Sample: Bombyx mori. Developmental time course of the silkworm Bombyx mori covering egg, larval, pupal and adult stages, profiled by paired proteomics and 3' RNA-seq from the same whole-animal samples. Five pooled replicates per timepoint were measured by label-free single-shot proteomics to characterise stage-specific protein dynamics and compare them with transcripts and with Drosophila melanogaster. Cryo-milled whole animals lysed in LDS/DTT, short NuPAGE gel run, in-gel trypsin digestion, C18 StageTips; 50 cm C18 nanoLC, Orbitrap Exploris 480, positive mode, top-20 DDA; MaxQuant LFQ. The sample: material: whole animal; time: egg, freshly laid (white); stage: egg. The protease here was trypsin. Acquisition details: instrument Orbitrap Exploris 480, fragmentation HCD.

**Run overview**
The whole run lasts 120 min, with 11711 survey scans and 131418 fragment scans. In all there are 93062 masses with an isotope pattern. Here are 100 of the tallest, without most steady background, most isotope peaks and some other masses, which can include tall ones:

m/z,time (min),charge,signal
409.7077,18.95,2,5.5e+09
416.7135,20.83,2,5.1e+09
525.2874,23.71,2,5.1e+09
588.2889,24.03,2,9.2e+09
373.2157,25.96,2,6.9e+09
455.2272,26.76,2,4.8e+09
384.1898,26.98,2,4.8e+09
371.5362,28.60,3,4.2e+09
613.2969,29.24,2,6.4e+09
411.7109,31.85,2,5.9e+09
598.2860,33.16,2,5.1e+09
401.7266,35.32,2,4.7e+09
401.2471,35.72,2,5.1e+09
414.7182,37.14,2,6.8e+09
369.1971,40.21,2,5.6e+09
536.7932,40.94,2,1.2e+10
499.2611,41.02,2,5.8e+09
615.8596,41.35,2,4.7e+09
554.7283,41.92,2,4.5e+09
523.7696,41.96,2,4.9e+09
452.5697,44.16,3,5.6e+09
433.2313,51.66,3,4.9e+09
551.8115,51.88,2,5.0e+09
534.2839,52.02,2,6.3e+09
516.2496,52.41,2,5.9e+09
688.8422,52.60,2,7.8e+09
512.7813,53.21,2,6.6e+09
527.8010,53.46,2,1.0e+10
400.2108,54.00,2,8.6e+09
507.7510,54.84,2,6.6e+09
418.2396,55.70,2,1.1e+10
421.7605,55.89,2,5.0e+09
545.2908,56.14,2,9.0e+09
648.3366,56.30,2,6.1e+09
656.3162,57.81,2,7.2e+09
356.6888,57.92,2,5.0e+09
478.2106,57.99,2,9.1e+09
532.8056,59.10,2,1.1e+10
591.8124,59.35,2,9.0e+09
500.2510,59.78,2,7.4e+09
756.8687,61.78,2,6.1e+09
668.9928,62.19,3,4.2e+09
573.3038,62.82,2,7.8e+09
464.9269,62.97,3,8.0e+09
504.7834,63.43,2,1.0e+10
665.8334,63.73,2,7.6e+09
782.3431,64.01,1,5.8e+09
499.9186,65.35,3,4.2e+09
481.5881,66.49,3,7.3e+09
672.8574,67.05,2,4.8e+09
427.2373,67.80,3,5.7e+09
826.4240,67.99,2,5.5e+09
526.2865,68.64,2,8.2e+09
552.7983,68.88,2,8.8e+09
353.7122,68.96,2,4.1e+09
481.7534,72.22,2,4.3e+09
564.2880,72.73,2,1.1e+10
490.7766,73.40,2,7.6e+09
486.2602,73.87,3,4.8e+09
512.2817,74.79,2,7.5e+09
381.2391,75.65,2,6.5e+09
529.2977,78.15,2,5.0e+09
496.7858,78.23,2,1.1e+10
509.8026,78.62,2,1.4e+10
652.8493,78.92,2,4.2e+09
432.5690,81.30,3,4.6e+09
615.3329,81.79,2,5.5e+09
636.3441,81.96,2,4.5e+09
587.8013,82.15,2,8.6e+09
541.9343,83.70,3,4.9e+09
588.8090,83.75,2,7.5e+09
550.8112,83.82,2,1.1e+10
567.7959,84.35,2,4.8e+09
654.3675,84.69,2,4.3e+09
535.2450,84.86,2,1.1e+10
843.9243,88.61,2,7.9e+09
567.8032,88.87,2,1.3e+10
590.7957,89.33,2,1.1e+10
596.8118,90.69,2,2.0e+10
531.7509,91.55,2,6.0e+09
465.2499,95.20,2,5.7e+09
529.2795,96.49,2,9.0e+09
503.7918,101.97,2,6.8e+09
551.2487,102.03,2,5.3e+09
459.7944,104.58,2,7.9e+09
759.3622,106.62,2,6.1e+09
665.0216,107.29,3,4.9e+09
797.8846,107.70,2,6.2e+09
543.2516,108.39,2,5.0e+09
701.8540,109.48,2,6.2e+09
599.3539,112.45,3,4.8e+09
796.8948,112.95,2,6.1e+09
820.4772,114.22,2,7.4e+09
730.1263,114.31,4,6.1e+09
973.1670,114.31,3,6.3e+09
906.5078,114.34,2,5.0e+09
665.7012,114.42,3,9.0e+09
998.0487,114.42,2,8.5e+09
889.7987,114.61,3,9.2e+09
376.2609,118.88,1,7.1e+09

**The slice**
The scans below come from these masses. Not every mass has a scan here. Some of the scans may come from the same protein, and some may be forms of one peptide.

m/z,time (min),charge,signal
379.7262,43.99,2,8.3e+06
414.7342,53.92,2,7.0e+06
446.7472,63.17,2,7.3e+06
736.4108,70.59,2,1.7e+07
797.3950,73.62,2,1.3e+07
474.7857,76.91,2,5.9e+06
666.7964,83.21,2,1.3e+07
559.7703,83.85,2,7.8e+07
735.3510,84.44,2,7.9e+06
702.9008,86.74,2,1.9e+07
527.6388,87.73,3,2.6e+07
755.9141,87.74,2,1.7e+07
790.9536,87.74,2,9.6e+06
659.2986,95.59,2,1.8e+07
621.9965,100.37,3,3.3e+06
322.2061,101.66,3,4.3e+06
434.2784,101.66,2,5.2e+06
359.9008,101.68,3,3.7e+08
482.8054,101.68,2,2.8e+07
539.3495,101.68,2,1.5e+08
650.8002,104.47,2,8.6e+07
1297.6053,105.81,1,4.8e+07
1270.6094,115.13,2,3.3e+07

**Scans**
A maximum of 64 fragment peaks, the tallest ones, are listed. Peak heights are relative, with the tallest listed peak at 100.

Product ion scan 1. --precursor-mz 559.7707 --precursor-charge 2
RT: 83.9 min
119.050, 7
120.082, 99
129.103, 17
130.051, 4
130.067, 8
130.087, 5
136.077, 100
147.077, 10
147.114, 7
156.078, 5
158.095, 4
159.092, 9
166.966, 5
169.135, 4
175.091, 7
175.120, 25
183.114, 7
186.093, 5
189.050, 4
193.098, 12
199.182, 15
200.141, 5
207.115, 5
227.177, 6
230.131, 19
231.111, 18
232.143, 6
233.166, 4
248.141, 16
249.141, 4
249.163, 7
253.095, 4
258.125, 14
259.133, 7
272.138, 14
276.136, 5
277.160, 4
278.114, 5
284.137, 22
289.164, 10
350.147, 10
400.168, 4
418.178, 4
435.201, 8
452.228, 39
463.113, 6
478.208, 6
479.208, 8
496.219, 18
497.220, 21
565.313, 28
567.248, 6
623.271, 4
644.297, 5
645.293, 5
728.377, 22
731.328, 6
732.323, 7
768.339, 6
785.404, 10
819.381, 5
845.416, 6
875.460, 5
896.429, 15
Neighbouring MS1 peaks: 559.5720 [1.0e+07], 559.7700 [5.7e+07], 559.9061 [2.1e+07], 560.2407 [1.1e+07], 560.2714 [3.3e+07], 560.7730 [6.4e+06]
Identified fragments: {"147.077": "y1 +Q", "284.137": "y2 +H", "496.219": "y4 +PD", "276.136": "b2 +QF", "130.051": "y1-NH3", "478.208": "y4-H2O", "258.125": "b2-H2O", "248.141": "a2", "350.147": "internal-PDH", "120.082": "immonium F"}
Proposed peptide: QFLSFPDHQ
Certainty: highly likely

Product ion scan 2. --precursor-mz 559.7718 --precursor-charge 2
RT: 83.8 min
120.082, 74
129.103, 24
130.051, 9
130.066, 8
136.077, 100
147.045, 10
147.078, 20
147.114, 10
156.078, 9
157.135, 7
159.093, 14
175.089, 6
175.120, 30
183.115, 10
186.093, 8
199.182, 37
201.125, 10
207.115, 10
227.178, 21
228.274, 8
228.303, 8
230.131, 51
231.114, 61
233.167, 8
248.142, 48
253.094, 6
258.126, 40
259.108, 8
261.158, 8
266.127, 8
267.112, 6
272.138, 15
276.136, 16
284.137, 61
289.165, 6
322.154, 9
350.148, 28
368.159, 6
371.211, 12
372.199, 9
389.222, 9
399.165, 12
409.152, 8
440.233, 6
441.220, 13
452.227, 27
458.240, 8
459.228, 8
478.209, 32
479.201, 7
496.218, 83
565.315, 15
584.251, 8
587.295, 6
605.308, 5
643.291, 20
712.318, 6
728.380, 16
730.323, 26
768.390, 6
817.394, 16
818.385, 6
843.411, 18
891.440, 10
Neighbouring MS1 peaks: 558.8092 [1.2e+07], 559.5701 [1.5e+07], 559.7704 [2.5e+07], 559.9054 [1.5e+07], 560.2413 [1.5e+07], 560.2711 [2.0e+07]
The same precursor as scan 1 and at about the same time. The peaks in common include that scan's b2, y1, y2 and y4.
Identified fragments: {"147.078": "y1 +Q", "284.137": "y2 +H", "399.165": "y3 +D", "496.218": "y4 +P", "643.291": "y5 +F", "730.323": "y6 +S", "843.411": "y7 +L", "276.136": "b2 +QF", "389.222": "b3 +L", "130.051": "y1-NH3", "266.127": "y2-H2O", "267.112": "y2-NH3", "478.209": "y4-H2O", "712.318": "y6-H2O", "258.126": "b2-H2O", "259.108": "b2-NH3", "371.211": "b3-H2O", "372.199": "b3-NH3", "458.240": "b4-H2O", "459.228": "b4-NH3", "605.308": "b5-H2O", "817.394": "b7-H2O", "818.385": "b7-NH3", "248.142": "a2", "183.115": "internal-LS-H2O", "201.125": "internal-LS", "253.094": "internal-DH", "350.148": "internal-PDH", "120.082": "immonium F"}
Proposed peptide: QFLSFPDHQ
Certainty: almost certain

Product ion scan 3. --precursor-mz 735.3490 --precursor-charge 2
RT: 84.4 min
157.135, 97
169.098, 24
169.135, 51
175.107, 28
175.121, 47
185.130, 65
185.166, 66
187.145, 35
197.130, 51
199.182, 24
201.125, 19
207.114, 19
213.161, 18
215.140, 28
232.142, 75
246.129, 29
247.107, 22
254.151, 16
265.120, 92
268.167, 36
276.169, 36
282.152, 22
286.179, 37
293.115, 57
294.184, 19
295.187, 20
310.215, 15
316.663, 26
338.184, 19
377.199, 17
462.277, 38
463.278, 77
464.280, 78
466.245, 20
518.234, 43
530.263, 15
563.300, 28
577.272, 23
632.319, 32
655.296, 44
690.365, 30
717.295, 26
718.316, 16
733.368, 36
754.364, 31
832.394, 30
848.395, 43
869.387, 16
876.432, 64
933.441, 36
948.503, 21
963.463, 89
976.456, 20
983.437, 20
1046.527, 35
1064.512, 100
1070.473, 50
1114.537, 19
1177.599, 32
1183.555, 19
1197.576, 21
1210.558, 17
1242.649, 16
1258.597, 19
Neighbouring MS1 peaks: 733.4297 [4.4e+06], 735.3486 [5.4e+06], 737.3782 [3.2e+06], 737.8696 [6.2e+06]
Identified fragments: {"175.121": "y1 +R", "377.199": "y3 +AM", "690.365": "y6 +LAE", "876.432": "y8 +GE", "963.463": "y9 +S", "1064.512": "y10 +T", "1177.599": "y11 +L", "293.115": "b2 +EY", "265.120": "a2"}
Proposed peptide: EYLTSGELAEAMR
Certainty: highly likely

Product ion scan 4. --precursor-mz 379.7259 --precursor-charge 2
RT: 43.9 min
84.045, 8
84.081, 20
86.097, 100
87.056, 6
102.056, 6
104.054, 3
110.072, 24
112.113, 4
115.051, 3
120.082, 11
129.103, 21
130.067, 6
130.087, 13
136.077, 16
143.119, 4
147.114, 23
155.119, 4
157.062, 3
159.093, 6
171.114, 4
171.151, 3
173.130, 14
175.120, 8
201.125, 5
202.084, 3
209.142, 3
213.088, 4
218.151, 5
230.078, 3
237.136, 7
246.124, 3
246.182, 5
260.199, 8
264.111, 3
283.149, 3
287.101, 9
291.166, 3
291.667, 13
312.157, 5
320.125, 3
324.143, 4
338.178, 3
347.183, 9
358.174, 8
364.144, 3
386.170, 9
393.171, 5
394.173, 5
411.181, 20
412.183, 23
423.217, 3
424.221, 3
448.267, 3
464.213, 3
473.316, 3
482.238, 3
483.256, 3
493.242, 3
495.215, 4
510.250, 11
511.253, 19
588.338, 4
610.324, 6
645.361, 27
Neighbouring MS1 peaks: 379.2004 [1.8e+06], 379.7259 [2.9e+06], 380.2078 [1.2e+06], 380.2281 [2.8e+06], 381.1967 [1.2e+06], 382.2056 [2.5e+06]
Identified fragments: {"147.114": "y1 +K", "260.199": "y2 +L", "473.316": "y4 +NV", "588.338": "y5 +D", "645.361": "y6 +G", "171.114": "b2 +LG", "129.103": "y1-H2O", "130.087": "y1-NH3", "143.119": "a2", "287.101": "internal-GDN", "386.170": "internal-GDNV", "84.081": "immonium K-NH3", "86.097": "immonium L/I", "87.056": "immonium N"}
Proposed peptide: LGDNVLK
Certainty: almost certain

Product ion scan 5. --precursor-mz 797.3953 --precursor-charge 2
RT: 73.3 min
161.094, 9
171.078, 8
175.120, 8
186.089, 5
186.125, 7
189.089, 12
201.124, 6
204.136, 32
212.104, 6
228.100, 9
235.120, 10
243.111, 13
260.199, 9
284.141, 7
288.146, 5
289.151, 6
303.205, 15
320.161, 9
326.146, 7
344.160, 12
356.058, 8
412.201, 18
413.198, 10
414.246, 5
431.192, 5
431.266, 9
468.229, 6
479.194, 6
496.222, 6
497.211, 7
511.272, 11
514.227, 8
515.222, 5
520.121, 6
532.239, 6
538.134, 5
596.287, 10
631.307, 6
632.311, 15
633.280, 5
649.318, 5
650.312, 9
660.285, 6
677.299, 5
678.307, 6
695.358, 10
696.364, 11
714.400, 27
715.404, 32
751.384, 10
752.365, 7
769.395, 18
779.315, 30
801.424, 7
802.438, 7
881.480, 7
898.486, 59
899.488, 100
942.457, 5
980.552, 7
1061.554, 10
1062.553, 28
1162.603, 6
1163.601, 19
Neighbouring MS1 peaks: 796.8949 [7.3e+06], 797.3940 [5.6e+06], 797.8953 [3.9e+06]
Identified fragments: none
Proposed peptide: not identified

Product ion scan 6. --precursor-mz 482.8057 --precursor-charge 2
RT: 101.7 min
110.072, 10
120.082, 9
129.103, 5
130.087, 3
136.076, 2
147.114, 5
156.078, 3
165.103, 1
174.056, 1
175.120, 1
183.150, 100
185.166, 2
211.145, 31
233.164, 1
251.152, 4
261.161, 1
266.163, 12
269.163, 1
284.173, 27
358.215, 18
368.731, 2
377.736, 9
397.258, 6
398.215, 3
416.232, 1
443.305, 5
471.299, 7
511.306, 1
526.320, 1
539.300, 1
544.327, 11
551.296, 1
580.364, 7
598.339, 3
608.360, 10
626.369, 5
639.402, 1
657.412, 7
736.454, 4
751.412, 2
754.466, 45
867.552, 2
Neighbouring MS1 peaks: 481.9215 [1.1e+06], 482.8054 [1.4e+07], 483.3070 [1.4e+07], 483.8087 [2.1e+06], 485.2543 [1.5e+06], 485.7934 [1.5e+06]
Identified fragments: {"147.114": "y1 +K", "284.173": "y2 +H", "397.258": "y3 +I", "544.327": "y4 +F", "657.412": "y5 +L", "754.466": "y6 +P", "377.736": "y6^2+", "867.552": "y7 +L", "211.145": "b2 +PL", "129.103": "y1-H2O", "130.087": "y1-NH3", "266.163": "y2-H2O", "526.320": "y4-H2O", "183.150": "a2", "233.164": "internal-LF-CO", "251.152": "internal-IH", "261.161": "internal-LF", "358.215": "internal-PLF", "471.299": "internal-LPLF", "511.306": "internal-LFIH", "608.360": "internal-PLFIH", "110.072": "immonium H", "120.082": "immonium F"}
Proposed peptide: PLPLFIHK
Certainty: almost certain

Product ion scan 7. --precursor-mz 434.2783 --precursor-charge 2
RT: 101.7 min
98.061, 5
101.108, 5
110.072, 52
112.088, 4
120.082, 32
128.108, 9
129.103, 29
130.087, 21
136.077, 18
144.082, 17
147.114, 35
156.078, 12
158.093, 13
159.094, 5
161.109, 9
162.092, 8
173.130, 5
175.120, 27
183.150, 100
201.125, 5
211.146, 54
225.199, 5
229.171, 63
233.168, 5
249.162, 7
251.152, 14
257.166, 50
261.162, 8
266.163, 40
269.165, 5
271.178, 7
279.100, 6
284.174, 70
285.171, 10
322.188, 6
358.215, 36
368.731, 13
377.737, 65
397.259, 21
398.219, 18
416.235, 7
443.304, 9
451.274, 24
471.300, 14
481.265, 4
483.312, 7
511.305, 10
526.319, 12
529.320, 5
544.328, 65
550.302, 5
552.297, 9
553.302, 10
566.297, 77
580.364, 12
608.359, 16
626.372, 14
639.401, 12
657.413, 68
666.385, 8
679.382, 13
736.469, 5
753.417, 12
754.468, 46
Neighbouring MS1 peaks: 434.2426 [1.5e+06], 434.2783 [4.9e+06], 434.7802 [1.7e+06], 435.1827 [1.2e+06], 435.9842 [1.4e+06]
Relative to scan 6, the neutral mass is about 97.05 Da lighter. The two peak together, so the shorter may have broken off the longer in the ion source. Recurring here: that scan's y1, y2, y3, y4, y5, y6 and y6^2+.
Identified fragments: {"147.114": "y1 +K", "284.174": "y2 +H", "397.259": "y3 +I", "544.328": "y4 +F", "657.413": "y5 +L", "754.468": "y6 +P", "377.737": "y6^2+", "211.146": "b2 +LP", "471.300": "b4 +LF", "129.103": "y1-H2O", "130.087": "y1-NH3", "266.163": "y2-H2O", "526.319": "y4-H2O", "183.150": "a2", "443.304": "a4", "233.168": "internal-LF-CO", "251.152": "internal-IH", "261.162": "internal-LF", "358.215": "internal-PLF", "398.219": "internal-FIH", "511.305": "internal-LFIH", "608.359": "internal-PLFIH", "101.108": "immonium K", "110.072": "immonium H", "120.082": "immonium F"}
Proposed peptide: LPLFIHK
Certainty: almost certain

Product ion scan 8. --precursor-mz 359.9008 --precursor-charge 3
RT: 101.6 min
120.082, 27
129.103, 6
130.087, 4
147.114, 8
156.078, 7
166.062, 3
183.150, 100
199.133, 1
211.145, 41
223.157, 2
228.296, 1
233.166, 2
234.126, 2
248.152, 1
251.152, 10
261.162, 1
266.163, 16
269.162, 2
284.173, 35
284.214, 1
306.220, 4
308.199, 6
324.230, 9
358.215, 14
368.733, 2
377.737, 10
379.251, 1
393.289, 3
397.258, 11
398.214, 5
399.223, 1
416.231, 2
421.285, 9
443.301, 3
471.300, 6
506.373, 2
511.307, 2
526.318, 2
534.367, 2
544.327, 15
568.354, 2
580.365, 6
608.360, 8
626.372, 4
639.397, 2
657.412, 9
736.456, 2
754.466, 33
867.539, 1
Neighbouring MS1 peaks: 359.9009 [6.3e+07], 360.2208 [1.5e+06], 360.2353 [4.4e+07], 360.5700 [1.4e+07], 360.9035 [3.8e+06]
Against scan 6, this peptide measures about 113.08 Da heavier. The two peak together, so the shorter may have broken off the longer in the ion source. Shared peaks include scan 6's y1, y2, y3, y4, y5, y6 and y6^2+. Shifted by that mass: that scan's b2 to 324.230 (b3 here).
Identified fragments: {"147.114": "y1 +K", "284.173": "y2 +H", "397.258": "y3 +I", "199.133": "y3^2+", "544.327": "y4 +F", "657.412": "y5 +L", "754.466": "y6 +P", "377.737": "y6^2+", "211.145": "b2 +LP", "324.230": "b3 +L", "421.285": "b4 +P", "534.367": "b5 +L", "129.103": "y1-H2O", "130.087": "y1-NH3", "266.163": "y2-H2O", "526.318": "y4-H2O", "306.220": "b3-H2O", "183.150": "a2", "393.289": "a4", "506.373": "a5", "223.157": "internal-IH-CO", "233.166": "internal-LF-CO", "251.152": "internal-IH", "261.162": "internal-LF", "308.199": "internal-PLP", "358.215": "internal-PLF", "471.300": "internal-LPLF", "511.307": "internal-LFIH", "568.354": "internal-PLPLF", "608.360": "internal-PLFIH", "120.082": "immonium F"}
Proposed peptide: LPLPLFIHK
Certainty: almost certain

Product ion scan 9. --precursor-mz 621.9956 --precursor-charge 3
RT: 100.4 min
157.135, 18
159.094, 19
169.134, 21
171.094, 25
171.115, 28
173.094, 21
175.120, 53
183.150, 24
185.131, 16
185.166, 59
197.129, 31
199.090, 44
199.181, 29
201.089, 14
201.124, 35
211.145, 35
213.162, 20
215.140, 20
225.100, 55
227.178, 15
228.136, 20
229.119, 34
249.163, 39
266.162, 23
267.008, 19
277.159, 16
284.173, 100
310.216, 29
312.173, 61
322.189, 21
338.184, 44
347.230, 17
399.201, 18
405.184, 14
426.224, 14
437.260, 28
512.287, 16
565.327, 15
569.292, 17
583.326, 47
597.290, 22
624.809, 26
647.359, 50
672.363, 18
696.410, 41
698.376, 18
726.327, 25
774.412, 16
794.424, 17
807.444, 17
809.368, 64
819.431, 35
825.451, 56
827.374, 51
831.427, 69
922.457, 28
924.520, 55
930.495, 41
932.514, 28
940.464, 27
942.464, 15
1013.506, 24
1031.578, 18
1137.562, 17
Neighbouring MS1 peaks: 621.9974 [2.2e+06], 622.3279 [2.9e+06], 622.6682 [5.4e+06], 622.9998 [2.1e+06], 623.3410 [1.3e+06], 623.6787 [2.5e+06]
Identified fragments: {"284.173": "y2 +HK", "399.201": "y3 +D", "512.287": "y4 +L", "583.326": "y5 +A", "696.410": "y6 +I", "825.451": "y7 +E", "924.520": "y8 +V", "225.100": "b2 +SH", "338.184": "b3 +L", "437.260": "b4 +V", "597.290": "b5 +C(cam)", "726.327": "b6 +E", "827.374": "b7 +T", "940.464": "b8 +I", "266.162": "y2-H2O", "807.444": "y7-H2O", "809.368": "b7-H2O", "405.184": "b7-H2O^2+", "922.457": "b8-H2O", "569.292": "a5"}
Proposed peptide: SHLVC(cam)ETIVEIALDHK
Certainty: almost certain

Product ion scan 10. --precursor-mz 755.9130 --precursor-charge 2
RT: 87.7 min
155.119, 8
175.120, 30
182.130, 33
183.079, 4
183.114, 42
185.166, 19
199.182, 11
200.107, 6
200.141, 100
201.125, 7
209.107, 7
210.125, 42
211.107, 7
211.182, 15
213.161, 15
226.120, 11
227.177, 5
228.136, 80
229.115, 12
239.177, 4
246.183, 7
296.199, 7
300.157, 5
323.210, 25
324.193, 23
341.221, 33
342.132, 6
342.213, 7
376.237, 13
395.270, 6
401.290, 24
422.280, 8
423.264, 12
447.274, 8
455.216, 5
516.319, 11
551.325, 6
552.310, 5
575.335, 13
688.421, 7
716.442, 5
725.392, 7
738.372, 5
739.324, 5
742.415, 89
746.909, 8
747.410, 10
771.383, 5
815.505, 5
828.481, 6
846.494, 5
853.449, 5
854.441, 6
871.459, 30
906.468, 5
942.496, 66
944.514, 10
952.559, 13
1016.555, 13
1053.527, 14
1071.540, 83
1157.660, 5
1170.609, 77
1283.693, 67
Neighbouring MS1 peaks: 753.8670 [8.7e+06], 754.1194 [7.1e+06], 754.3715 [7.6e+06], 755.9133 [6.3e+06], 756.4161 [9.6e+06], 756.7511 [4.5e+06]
Identified fragments: {"175.120": "y1 +R", "401.290": "y3 +II", "516.319": "y4 +D", "742.415": "y6 +PE", "871.459": "y7 +E", "942.496": "y8 +A", "1071.540": "y9 +E", "1170.609": "y10 +V", "1283.693": "y11 +I", "228.136": "b2 +QV", "341.221": "b3 +I", "725.392": "y6-NH3", "853.449": "y7-H2O", "1053.527": "y9-H2O", "210.125": "b2-H2O", "211.107": "b2-NH3", "323.210": "b3-H2O", "324.193": "b3-NH3", "422.280": "b4-H2O", "423.264": "b4-NH3", "551.325": "b5-H2O", "552.310": "b5-NH3", "200.141": "a2", "746.909": "precursor-H2O^2+", "185.166": "internal-VI-CO", "199.182": "internal-II-CO", "213.161": "internal-VI", "227.177": "internal-II", "300.157": "internal-VEA", "342.132": "internal-PED", "455.216": "internal-PEDI", "747.410": "precursor-H2O^2+ isotope"}
Proposed peptide: QVIVEAEPEDIIR
Certainty: almost certain

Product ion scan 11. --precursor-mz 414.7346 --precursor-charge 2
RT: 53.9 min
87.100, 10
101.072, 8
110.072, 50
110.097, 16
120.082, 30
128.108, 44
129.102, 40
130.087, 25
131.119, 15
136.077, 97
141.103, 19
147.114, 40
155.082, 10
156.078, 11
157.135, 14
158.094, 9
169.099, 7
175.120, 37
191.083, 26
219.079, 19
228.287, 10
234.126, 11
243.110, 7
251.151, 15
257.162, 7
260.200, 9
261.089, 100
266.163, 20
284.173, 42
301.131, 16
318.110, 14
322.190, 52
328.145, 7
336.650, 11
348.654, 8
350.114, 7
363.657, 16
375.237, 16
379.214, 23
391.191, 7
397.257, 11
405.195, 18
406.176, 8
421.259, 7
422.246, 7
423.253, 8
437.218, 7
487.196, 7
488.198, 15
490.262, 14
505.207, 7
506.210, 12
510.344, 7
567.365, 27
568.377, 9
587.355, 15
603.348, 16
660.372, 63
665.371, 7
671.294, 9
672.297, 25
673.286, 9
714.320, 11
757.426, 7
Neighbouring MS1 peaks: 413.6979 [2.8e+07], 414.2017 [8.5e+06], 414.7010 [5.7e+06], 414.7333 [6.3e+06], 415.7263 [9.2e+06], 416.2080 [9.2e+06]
Identified fragments: {"175.120": "y1 +R", "375.237": "y3 +SL", "490.262": "y4 +D", "603.348": "y5 +L", "660.372": "y6 +G", "757.426": "y7 +P", "379.214": "y7^2+", "169.099": "b2 +AP", "158.094": "y1-NH3", "141.103": "a2"}
Proposed peptide: APGLDSLR
Certainty: almost certain

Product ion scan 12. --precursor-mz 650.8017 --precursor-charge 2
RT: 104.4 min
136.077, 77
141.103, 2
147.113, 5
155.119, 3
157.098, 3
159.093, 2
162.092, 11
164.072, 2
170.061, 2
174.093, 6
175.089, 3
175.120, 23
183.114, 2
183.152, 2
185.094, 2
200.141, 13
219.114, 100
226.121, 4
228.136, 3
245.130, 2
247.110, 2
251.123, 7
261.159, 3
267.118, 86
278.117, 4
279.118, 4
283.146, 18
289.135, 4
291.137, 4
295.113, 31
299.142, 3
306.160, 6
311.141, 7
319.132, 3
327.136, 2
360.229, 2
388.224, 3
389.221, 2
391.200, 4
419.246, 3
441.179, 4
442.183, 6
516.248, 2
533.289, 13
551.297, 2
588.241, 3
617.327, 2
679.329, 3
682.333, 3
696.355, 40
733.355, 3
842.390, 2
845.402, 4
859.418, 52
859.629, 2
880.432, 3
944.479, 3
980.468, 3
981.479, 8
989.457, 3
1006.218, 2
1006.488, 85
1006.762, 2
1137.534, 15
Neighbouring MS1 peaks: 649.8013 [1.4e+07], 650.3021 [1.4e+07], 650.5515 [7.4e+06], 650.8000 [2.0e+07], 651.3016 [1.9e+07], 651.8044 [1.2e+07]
Identified fragments: {"175.120": "y1 +R", "306.160": "y2 +M", "419.246": "y3 +L", "533.289": "y4 +N", "696.355": "y5 +Y", "859.418": "y6 +Y", "1006.488": "y7 +F", "1137.534": "y8 +M", "295.113": "b2 +YM", "442.183": "b3 +F", "289.135": "y2-NH3", "679.329": "y5-NH3", "842.390": "y6-NH3", "989.457": "y7-NH3", "267.118": "a2", "200.141": "internal-NL-CO", "228.136": "internal-NL", "251.123": "internal-MF-CO", "278.117": "internal-YN", "279.118": "internal-MF", "283.146": "internal-FY-CO", "299.142": "internal-YY-CO", "311.141": "internal-FY", "327.136": "internal-YY", "391.200": "internal-YNL", "441.179": "internal-YYN", "136.077": "immonium Y"}
Proposed peptide: YMFYYNLMR
Certainty: almost certain

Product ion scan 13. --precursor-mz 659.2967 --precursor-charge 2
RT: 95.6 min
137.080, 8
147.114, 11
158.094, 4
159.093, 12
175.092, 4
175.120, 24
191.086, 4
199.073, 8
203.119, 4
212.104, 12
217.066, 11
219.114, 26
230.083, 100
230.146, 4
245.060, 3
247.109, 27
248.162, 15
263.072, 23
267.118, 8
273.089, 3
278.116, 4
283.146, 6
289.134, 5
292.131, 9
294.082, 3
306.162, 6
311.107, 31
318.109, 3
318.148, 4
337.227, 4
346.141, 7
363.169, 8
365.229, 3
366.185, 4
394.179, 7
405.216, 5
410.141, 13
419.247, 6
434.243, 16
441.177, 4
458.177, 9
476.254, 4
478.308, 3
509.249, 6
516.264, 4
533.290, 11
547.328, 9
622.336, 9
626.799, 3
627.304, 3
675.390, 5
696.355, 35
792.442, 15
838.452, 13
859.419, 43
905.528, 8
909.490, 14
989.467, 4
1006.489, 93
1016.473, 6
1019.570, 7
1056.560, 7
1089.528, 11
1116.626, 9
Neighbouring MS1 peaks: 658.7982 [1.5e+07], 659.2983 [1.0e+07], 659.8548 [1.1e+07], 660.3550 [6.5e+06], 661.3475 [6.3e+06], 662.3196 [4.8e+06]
Identified fragments: {"175.120": "y1 +R", "306.162": "y2 +M", "419.247": "y3 +L", "533.290": "y4 +N", "696.355": "y5 +Y", "859.419": "y6 +Y", "1006.489": "y7 +F", "311.107": "b2 +YM(ox)", "458.177": "b3 +F", "158.094": "y1-NH3", "289.134": "y2-NH3", "516.264": "y4-NH3", "989.467": "y7-NH3", "1089.528": "y8-CH4SO", "247.109": "b2-CH4SO", "394.179": "b3-CH4SO", "626.799": "precursor-CH4SO^2+", "441.177": "internal-YYN", "627.304": "precursor-CH4SO^2+ isotope"}
Proposed peptide: YM(ox)FYYNLMR as its M+1 isotope
Certainty: almost certain

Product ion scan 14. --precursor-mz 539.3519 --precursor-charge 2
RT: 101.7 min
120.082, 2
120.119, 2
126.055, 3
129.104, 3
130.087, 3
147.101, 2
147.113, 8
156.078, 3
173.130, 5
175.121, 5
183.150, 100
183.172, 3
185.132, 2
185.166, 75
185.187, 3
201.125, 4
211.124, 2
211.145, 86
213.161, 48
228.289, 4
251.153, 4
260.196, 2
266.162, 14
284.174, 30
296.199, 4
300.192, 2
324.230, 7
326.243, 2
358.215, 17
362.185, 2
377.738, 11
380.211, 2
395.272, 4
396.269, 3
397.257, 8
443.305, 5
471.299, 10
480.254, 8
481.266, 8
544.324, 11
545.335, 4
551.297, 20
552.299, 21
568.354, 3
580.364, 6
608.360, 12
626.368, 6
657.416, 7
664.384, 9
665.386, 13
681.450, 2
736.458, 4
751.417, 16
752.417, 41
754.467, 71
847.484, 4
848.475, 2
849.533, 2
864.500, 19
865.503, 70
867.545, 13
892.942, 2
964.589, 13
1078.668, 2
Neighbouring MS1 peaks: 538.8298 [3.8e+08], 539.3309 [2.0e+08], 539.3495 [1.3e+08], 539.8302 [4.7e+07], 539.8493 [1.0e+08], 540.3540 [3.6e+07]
Same neutral mass as scan 8, at another charge and at about the same time. The peaks in common include scan 8's b3, y1, y2, y3, y4, y5, y6 and y6^2+.
Identified fragments: {"147.113": "y1 +K", "284.174": "y2 +H", "397.257": "y3 +I", "544.324": "y4 +F", "657.416": "y5 +L", "754.467": "y6 +P", "377.738": "y6^2+", "867.545": "y7 +L", "964.589": "y8 +P", "211.145": "b2 +LP", "324.230": "b3 +L", "681.450": "b6 +PLF", "129.104": "y1-H2O", "130.087": "y1-NH3", "266.162": "y2-H2O", "183.150": "a2", "251.153": "internal-IH", "358.215": "internal-PLF", "471.299": "internal-LPLF", "568.354": "internal-PLPLF", "608.360": "internal-PLFIH", "120.082": "immonium F"}
Proposed peptide: LPLPLFIHK
Certainty: highly likely
Likely also present: IVLSIATFGR (2+, m/z 538.83): y1 175.121, b2 213.161, y5 551.297, y6 664.384, y7 751.417, y8 864.500

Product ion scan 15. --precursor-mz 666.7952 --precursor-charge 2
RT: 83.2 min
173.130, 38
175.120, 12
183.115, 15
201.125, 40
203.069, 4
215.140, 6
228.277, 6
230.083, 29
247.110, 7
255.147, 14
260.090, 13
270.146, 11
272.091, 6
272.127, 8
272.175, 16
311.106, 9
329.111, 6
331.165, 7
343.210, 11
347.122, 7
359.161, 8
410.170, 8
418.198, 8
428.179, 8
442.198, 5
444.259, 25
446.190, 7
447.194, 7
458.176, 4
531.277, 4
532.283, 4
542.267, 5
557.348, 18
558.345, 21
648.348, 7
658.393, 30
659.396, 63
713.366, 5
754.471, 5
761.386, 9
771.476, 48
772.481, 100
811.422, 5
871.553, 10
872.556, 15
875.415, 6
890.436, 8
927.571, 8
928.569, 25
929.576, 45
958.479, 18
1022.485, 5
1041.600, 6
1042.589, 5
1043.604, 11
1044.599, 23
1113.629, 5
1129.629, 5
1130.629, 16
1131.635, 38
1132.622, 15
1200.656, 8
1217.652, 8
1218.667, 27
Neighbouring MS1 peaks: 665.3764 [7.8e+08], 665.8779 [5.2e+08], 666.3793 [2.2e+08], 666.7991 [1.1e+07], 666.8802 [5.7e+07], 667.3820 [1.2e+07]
Identified fragments: {"175.120": "y1 +R", "875.415": "y6", "1022.485": "y7 +F", "311.106": "b2 +YM(ox)", "458.176": "b3 +F", "531.277": "y4-H2O", "648.348": "y5-CH4SO", "811.422": "y6-CH4SO", "958.479": "y7-CH4SO", "247.110": "b2-CH4SO"}
Proposed peptide: YM(ox)FYYNLM(ox)R
Certainty: highly likely
Likely also present: LSSDGVLTITAPR (2+, m/z 665.38): b2 201.125, y2 272.175, y3 343.210, y4 444.259, y5 557.348, y6 658.393, y7 771.476, y9 927.571, y11 1129.629

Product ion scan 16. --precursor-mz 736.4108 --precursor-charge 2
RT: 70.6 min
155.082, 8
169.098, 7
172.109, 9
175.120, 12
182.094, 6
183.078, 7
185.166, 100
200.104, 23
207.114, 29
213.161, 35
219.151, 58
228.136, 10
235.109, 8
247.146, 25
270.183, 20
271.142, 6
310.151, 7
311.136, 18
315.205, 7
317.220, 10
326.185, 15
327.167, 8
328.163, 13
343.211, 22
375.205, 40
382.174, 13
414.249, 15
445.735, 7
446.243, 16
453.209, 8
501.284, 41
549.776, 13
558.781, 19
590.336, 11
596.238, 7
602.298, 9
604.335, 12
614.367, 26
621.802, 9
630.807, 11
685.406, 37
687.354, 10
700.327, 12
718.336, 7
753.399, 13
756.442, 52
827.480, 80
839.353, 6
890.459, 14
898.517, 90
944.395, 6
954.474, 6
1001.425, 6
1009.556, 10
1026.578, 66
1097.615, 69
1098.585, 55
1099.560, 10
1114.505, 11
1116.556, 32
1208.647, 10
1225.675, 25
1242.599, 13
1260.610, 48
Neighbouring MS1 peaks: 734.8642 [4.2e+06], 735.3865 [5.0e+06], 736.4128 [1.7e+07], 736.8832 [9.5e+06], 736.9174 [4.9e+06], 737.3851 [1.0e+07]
Identified fragments: {"175.120": "y1 +R", "343.211": "y3 +PA", "414.249": "y4 +A", "501.284": "y5 +S", "614.367": "y6 +L", "685.406": "y7 +A", "756.442": "y8 +A", "827.480": "y9 +A", "898.517": "y10 +A", "1026.578": "y11 +Q", "1097.615": "y12 +A", "1225.675": "y13 +Q", "247.146": "b2 +FV", "375.205": "b3 +Q", "446.243": "b4 +A", "326.185": "y3-NH3", "1009.556": "y11-NH3", "604.335": "y13-H2O^2+", "1208.647": "b13-H2O", "219.151": "a2", "169.098": "internal-AP", "172.109": "internal-QA-CO", "200.104": "internal-QA", "228.136": "internal-VQ", "271.142": "internal-AQA", "327.167": "internal-SAPA", "328.163": "internal-QAQ"}
Proposed peptide: FVQAQAAAALSAPAR
Certainty: almost certain

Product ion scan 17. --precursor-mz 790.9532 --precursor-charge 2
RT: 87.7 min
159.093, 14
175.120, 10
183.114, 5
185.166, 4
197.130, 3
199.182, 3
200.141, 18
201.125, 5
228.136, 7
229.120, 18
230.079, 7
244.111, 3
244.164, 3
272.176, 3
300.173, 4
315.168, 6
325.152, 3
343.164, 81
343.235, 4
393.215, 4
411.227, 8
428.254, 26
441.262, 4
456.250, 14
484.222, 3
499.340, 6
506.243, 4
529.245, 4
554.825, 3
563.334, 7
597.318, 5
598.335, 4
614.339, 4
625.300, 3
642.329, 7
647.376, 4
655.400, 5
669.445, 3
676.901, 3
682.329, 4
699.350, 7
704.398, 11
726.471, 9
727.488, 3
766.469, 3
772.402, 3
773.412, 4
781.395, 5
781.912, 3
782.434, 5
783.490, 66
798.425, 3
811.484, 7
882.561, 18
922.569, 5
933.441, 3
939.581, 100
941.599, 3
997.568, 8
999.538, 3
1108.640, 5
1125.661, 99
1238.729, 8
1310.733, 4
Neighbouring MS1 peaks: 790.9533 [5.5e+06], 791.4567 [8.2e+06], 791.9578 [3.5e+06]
Identified fragments: {"343.235": "y3 +PVK", "499.340": "y4 +R", "669.445": "y6 +GI", "726.471": "y7 +G", "783.490": "y8 +G", "882.561": "y9 +V", "939.581": "y10 +G", "1125.661": "y11 +W", "563.334": "y11^2+", "676.901": "y13^2+ +NI", "229.120": "b2 +LD", "343.164": "b3 +N", "456.250": "b4 +I", "642.329": "b5 +W", "699.350": "b6 +G", "798.425": "b7 +V", "766.469": "y8-NH3", "1108.640": "y11-NH3", "554.825": "y11-NH3^2+", "325.152": "b3-H2O", "625.300": "b5-NH3", "682.329": "b6-NH3", "781.395": "b7-NH3", "201.125": "a2", "315.168": "a3", "428.254": "a4", "782.434": "precursor-NH3^2+", "197.130": "internal-PV", "200.141": "internal-NI-CO", "228.136": "internal-NI", "230.079": "internal-DN", "244.111": "internal-WG", "272.176": "internal-IW-CO", "300.173": "internal-IW", "529.245": "internal-DNIW", "159.093": "immonium W"}
Proposed peptide: LDNIWGVGGGIRPVK
Certainty: almost certain

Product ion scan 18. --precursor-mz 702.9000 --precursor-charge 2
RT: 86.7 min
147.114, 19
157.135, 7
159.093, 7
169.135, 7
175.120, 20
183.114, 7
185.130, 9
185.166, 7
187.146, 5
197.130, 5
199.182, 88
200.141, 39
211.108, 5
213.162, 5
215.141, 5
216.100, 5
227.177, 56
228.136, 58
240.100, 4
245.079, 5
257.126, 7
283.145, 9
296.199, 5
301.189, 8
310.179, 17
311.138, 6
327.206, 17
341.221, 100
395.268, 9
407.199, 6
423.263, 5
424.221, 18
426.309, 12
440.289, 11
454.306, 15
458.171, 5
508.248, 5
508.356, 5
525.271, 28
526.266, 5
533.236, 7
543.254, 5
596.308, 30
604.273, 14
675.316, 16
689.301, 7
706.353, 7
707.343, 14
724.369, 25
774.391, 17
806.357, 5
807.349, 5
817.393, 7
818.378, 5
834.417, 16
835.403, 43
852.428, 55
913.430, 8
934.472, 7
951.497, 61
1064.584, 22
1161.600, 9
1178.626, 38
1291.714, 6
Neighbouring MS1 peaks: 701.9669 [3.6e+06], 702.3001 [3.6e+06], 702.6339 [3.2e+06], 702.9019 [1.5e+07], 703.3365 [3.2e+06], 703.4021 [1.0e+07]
Identified fragments: {"147.114": "y1 +K", "310.179": "y2 +Y", "424.221": "y3 +N", "525.271": "y4 +T", "596.308": "y5 +A", "724.369": "y6 +Q", "852.428": "y7 +Q", "951.497": "y8 +V", "1064.584": "y9 +L", "1178.626": "y10 +N", "1291.714": "y11 +L", "227.177": "b2 +IL", "341.221": "b3 +N", "454.306": "b4 +L", "407.199": "y3-NH3", "508.248": "y4-NH3", "706.353": "y6-H2O", "707.343": "y6-NH3", "834.417": "y7-H2O", "835.403": "y7-NH3", "934.472": "y8-NH3", "1161.600": "y10-NH3", "199.182": "a2", "426.309": "a4", "185.166": "internal-LV-CO", "200.141": "internal-LN-CO", "213.162": "internal-LV", "216.100": "internal-TN", "228.136": "internal-LN", "257.126": "internal-QQ", "327.206": "internal-NLV", "440.289": "internal-LNLV"}
Proposed peptide: ILNLVQQATNYK
Certainty: almost certain

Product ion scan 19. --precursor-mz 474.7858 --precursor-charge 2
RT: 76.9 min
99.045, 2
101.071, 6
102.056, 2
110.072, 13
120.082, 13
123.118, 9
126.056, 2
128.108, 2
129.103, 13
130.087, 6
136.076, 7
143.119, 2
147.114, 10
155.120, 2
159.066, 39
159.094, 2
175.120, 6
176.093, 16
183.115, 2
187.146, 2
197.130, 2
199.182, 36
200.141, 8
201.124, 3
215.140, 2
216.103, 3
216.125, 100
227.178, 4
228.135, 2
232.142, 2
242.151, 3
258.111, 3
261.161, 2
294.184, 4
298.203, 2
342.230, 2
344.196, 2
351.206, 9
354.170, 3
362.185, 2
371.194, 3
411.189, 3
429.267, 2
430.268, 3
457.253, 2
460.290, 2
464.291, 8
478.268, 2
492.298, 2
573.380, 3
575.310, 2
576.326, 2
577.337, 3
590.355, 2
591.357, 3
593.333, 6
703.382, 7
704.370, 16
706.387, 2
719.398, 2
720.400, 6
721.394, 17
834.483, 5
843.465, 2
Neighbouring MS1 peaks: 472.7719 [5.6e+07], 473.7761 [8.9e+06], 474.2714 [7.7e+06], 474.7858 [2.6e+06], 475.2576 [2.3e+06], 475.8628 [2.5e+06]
Identified fragments: {"147.114": "y1 +K", "294.184": "y2 +F", "351.206": "y3 +G", "464.291": "y4 +L", "593.333": "y5 +E", "721.394": "y6 +Q", "834.483": "y7 +I", "227.178": "b2 +LI", "129.103": "y1-H2O", "130.087": "y1-NH3", "703.382": "y6-H2O", "704.370": "y6-NH3", "199.182": "a2", "371.194": "internal-IQE", "101.071": "immonium Q", "102.056": "immonium E", "120.082": "immonium F"}
Proposed peptide: LIQELGFK as its M+1 isotope
Certainty: almost certain

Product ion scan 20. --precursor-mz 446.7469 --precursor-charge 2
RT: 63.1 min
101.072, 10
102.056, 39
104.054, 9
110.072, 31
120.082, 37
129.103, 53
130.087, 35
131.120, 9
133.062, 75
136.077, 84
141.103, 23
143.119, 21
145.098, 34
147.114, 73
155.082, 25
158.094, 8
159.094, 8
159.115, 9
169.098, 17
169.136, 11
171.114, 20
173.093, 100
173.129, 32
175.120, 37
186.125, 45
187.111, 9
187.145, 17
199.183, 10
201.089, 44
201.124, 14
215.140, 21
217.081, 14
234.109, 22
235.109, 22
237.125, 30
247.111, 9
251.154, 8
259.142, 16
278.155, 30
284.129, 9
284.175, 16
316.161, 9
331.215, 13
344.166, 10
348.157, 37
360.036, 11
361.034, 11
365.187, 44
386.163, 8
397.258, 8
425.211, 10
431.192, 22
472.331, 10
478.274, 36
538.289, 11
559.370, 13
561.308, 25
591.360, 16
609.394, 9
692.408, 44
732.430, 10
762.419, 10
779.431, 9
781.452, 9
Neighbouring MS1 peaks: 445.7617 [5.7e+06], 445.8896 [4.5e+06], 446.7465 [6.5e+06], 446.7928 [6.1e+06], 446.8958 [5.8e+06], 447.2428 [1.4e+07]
Identified fragments: {"147.114": "y1 +K", "278.155": "y2 +M", "365.187": "y3 +S", "478.274": "y4 +L", "591.360": "y5 +L", "692.408": "y6 +T", "201.089": "b2 +AE", "129.103": "y1-H2O", "130.087": "y1-NH3", "284.129": "b3-H2O", "173.093": "a2", "102.056": "immonium E", "104.054": "immonium M"}
Proposed peptide: AETLLSMK
Certainty: almost certain

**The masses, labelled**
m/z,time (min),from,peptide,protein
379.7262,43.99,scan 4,LGDNVLK,Programmed cell death protein 4 (A0A8R2M764)
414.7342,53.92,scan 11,APGLDSLR,CULT domain-containing protein (A0A8R2C4X4)
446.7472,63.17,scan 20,AETLLSMK,Programmed cell death protein 4 (A0A8R2M764)
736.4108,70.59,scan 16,FVQAQAAAALSAPAR,Programmed cell death protein 4 (A0A8R2M764)
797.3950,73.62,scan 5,not assigned,-
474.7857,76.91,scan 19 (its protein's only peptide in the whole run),LIQELGFK as its M+1 isotope,"Persulfide dioxygenase ETHE1, mitochondrial (A0A8R2ALV0) (rests on one peptide)"
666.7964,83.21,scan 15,YM(ox)FYYNLM(ox)R,BmSDR1
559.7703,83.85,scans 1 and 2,QFLSFPDHQ,BmSDR1
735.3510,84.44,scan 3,EYLTSGELAEAMR,Programmed cell death protein 4 (A0A8R2M764)
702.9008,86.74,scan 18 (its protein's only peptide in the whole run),ILNLVQQATNYK,Ribosomal protein L7Ae (Q2F5L8) (rests on one peptide)
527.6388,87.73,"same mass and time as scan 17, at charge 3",LDNIWGVGGGIRPVK,Programmed cell death protein 4 (A0A8R2M764)
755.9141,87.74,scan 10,QVIVEAEPEDIIR,Programmed cell death protein 4 (A0A8R2M764)
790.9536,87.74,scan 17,LDNIWGVGGGIRPVK,Programmed cell death protein 4 (A0A8R2M764)
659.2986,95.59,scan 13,YM(ox)FYYNLMR as its M+1 isotope,BmSDR1
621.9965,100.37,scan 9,SHLVC(cam)ETIVEIALDHK,Programmed cell death protein 4 (A0A8R2M764)
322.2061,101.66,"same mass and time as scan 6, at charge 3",PLPLFIHK,BmSDR1
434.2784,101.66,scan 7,LPLFIHK,BmSDR1
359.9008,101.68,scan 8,LPLPLFIHK,BmSDR1
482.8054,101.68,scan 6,PLPLFIHK,BmSDR1
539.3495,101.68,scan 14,LPLPLFIHK,BmSDR1
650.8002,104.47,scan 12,YMFYYNLMR,BmSDR1
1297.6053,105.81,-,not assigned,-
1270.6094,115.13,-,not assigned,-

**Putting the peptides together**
- Scans 1, 2, 6, 7, 8, 12, 13, 14 and 15: 5 peptides of Short-chain dehydrogenase/reductase (BmSDR1, D4Q9I1). These scans cover residues 276-293 and 298-306 of its 306 residues.
- Scans 3, 4, 9, 10, 16, 17 and 20: 7 peptides of Programmed cell death protein 4 (A0A8R2M764). These scans cover residues 124-136, 167-182, 248-262, 268-275, 281-295, 307-319 and 409-415 of its 443 residues.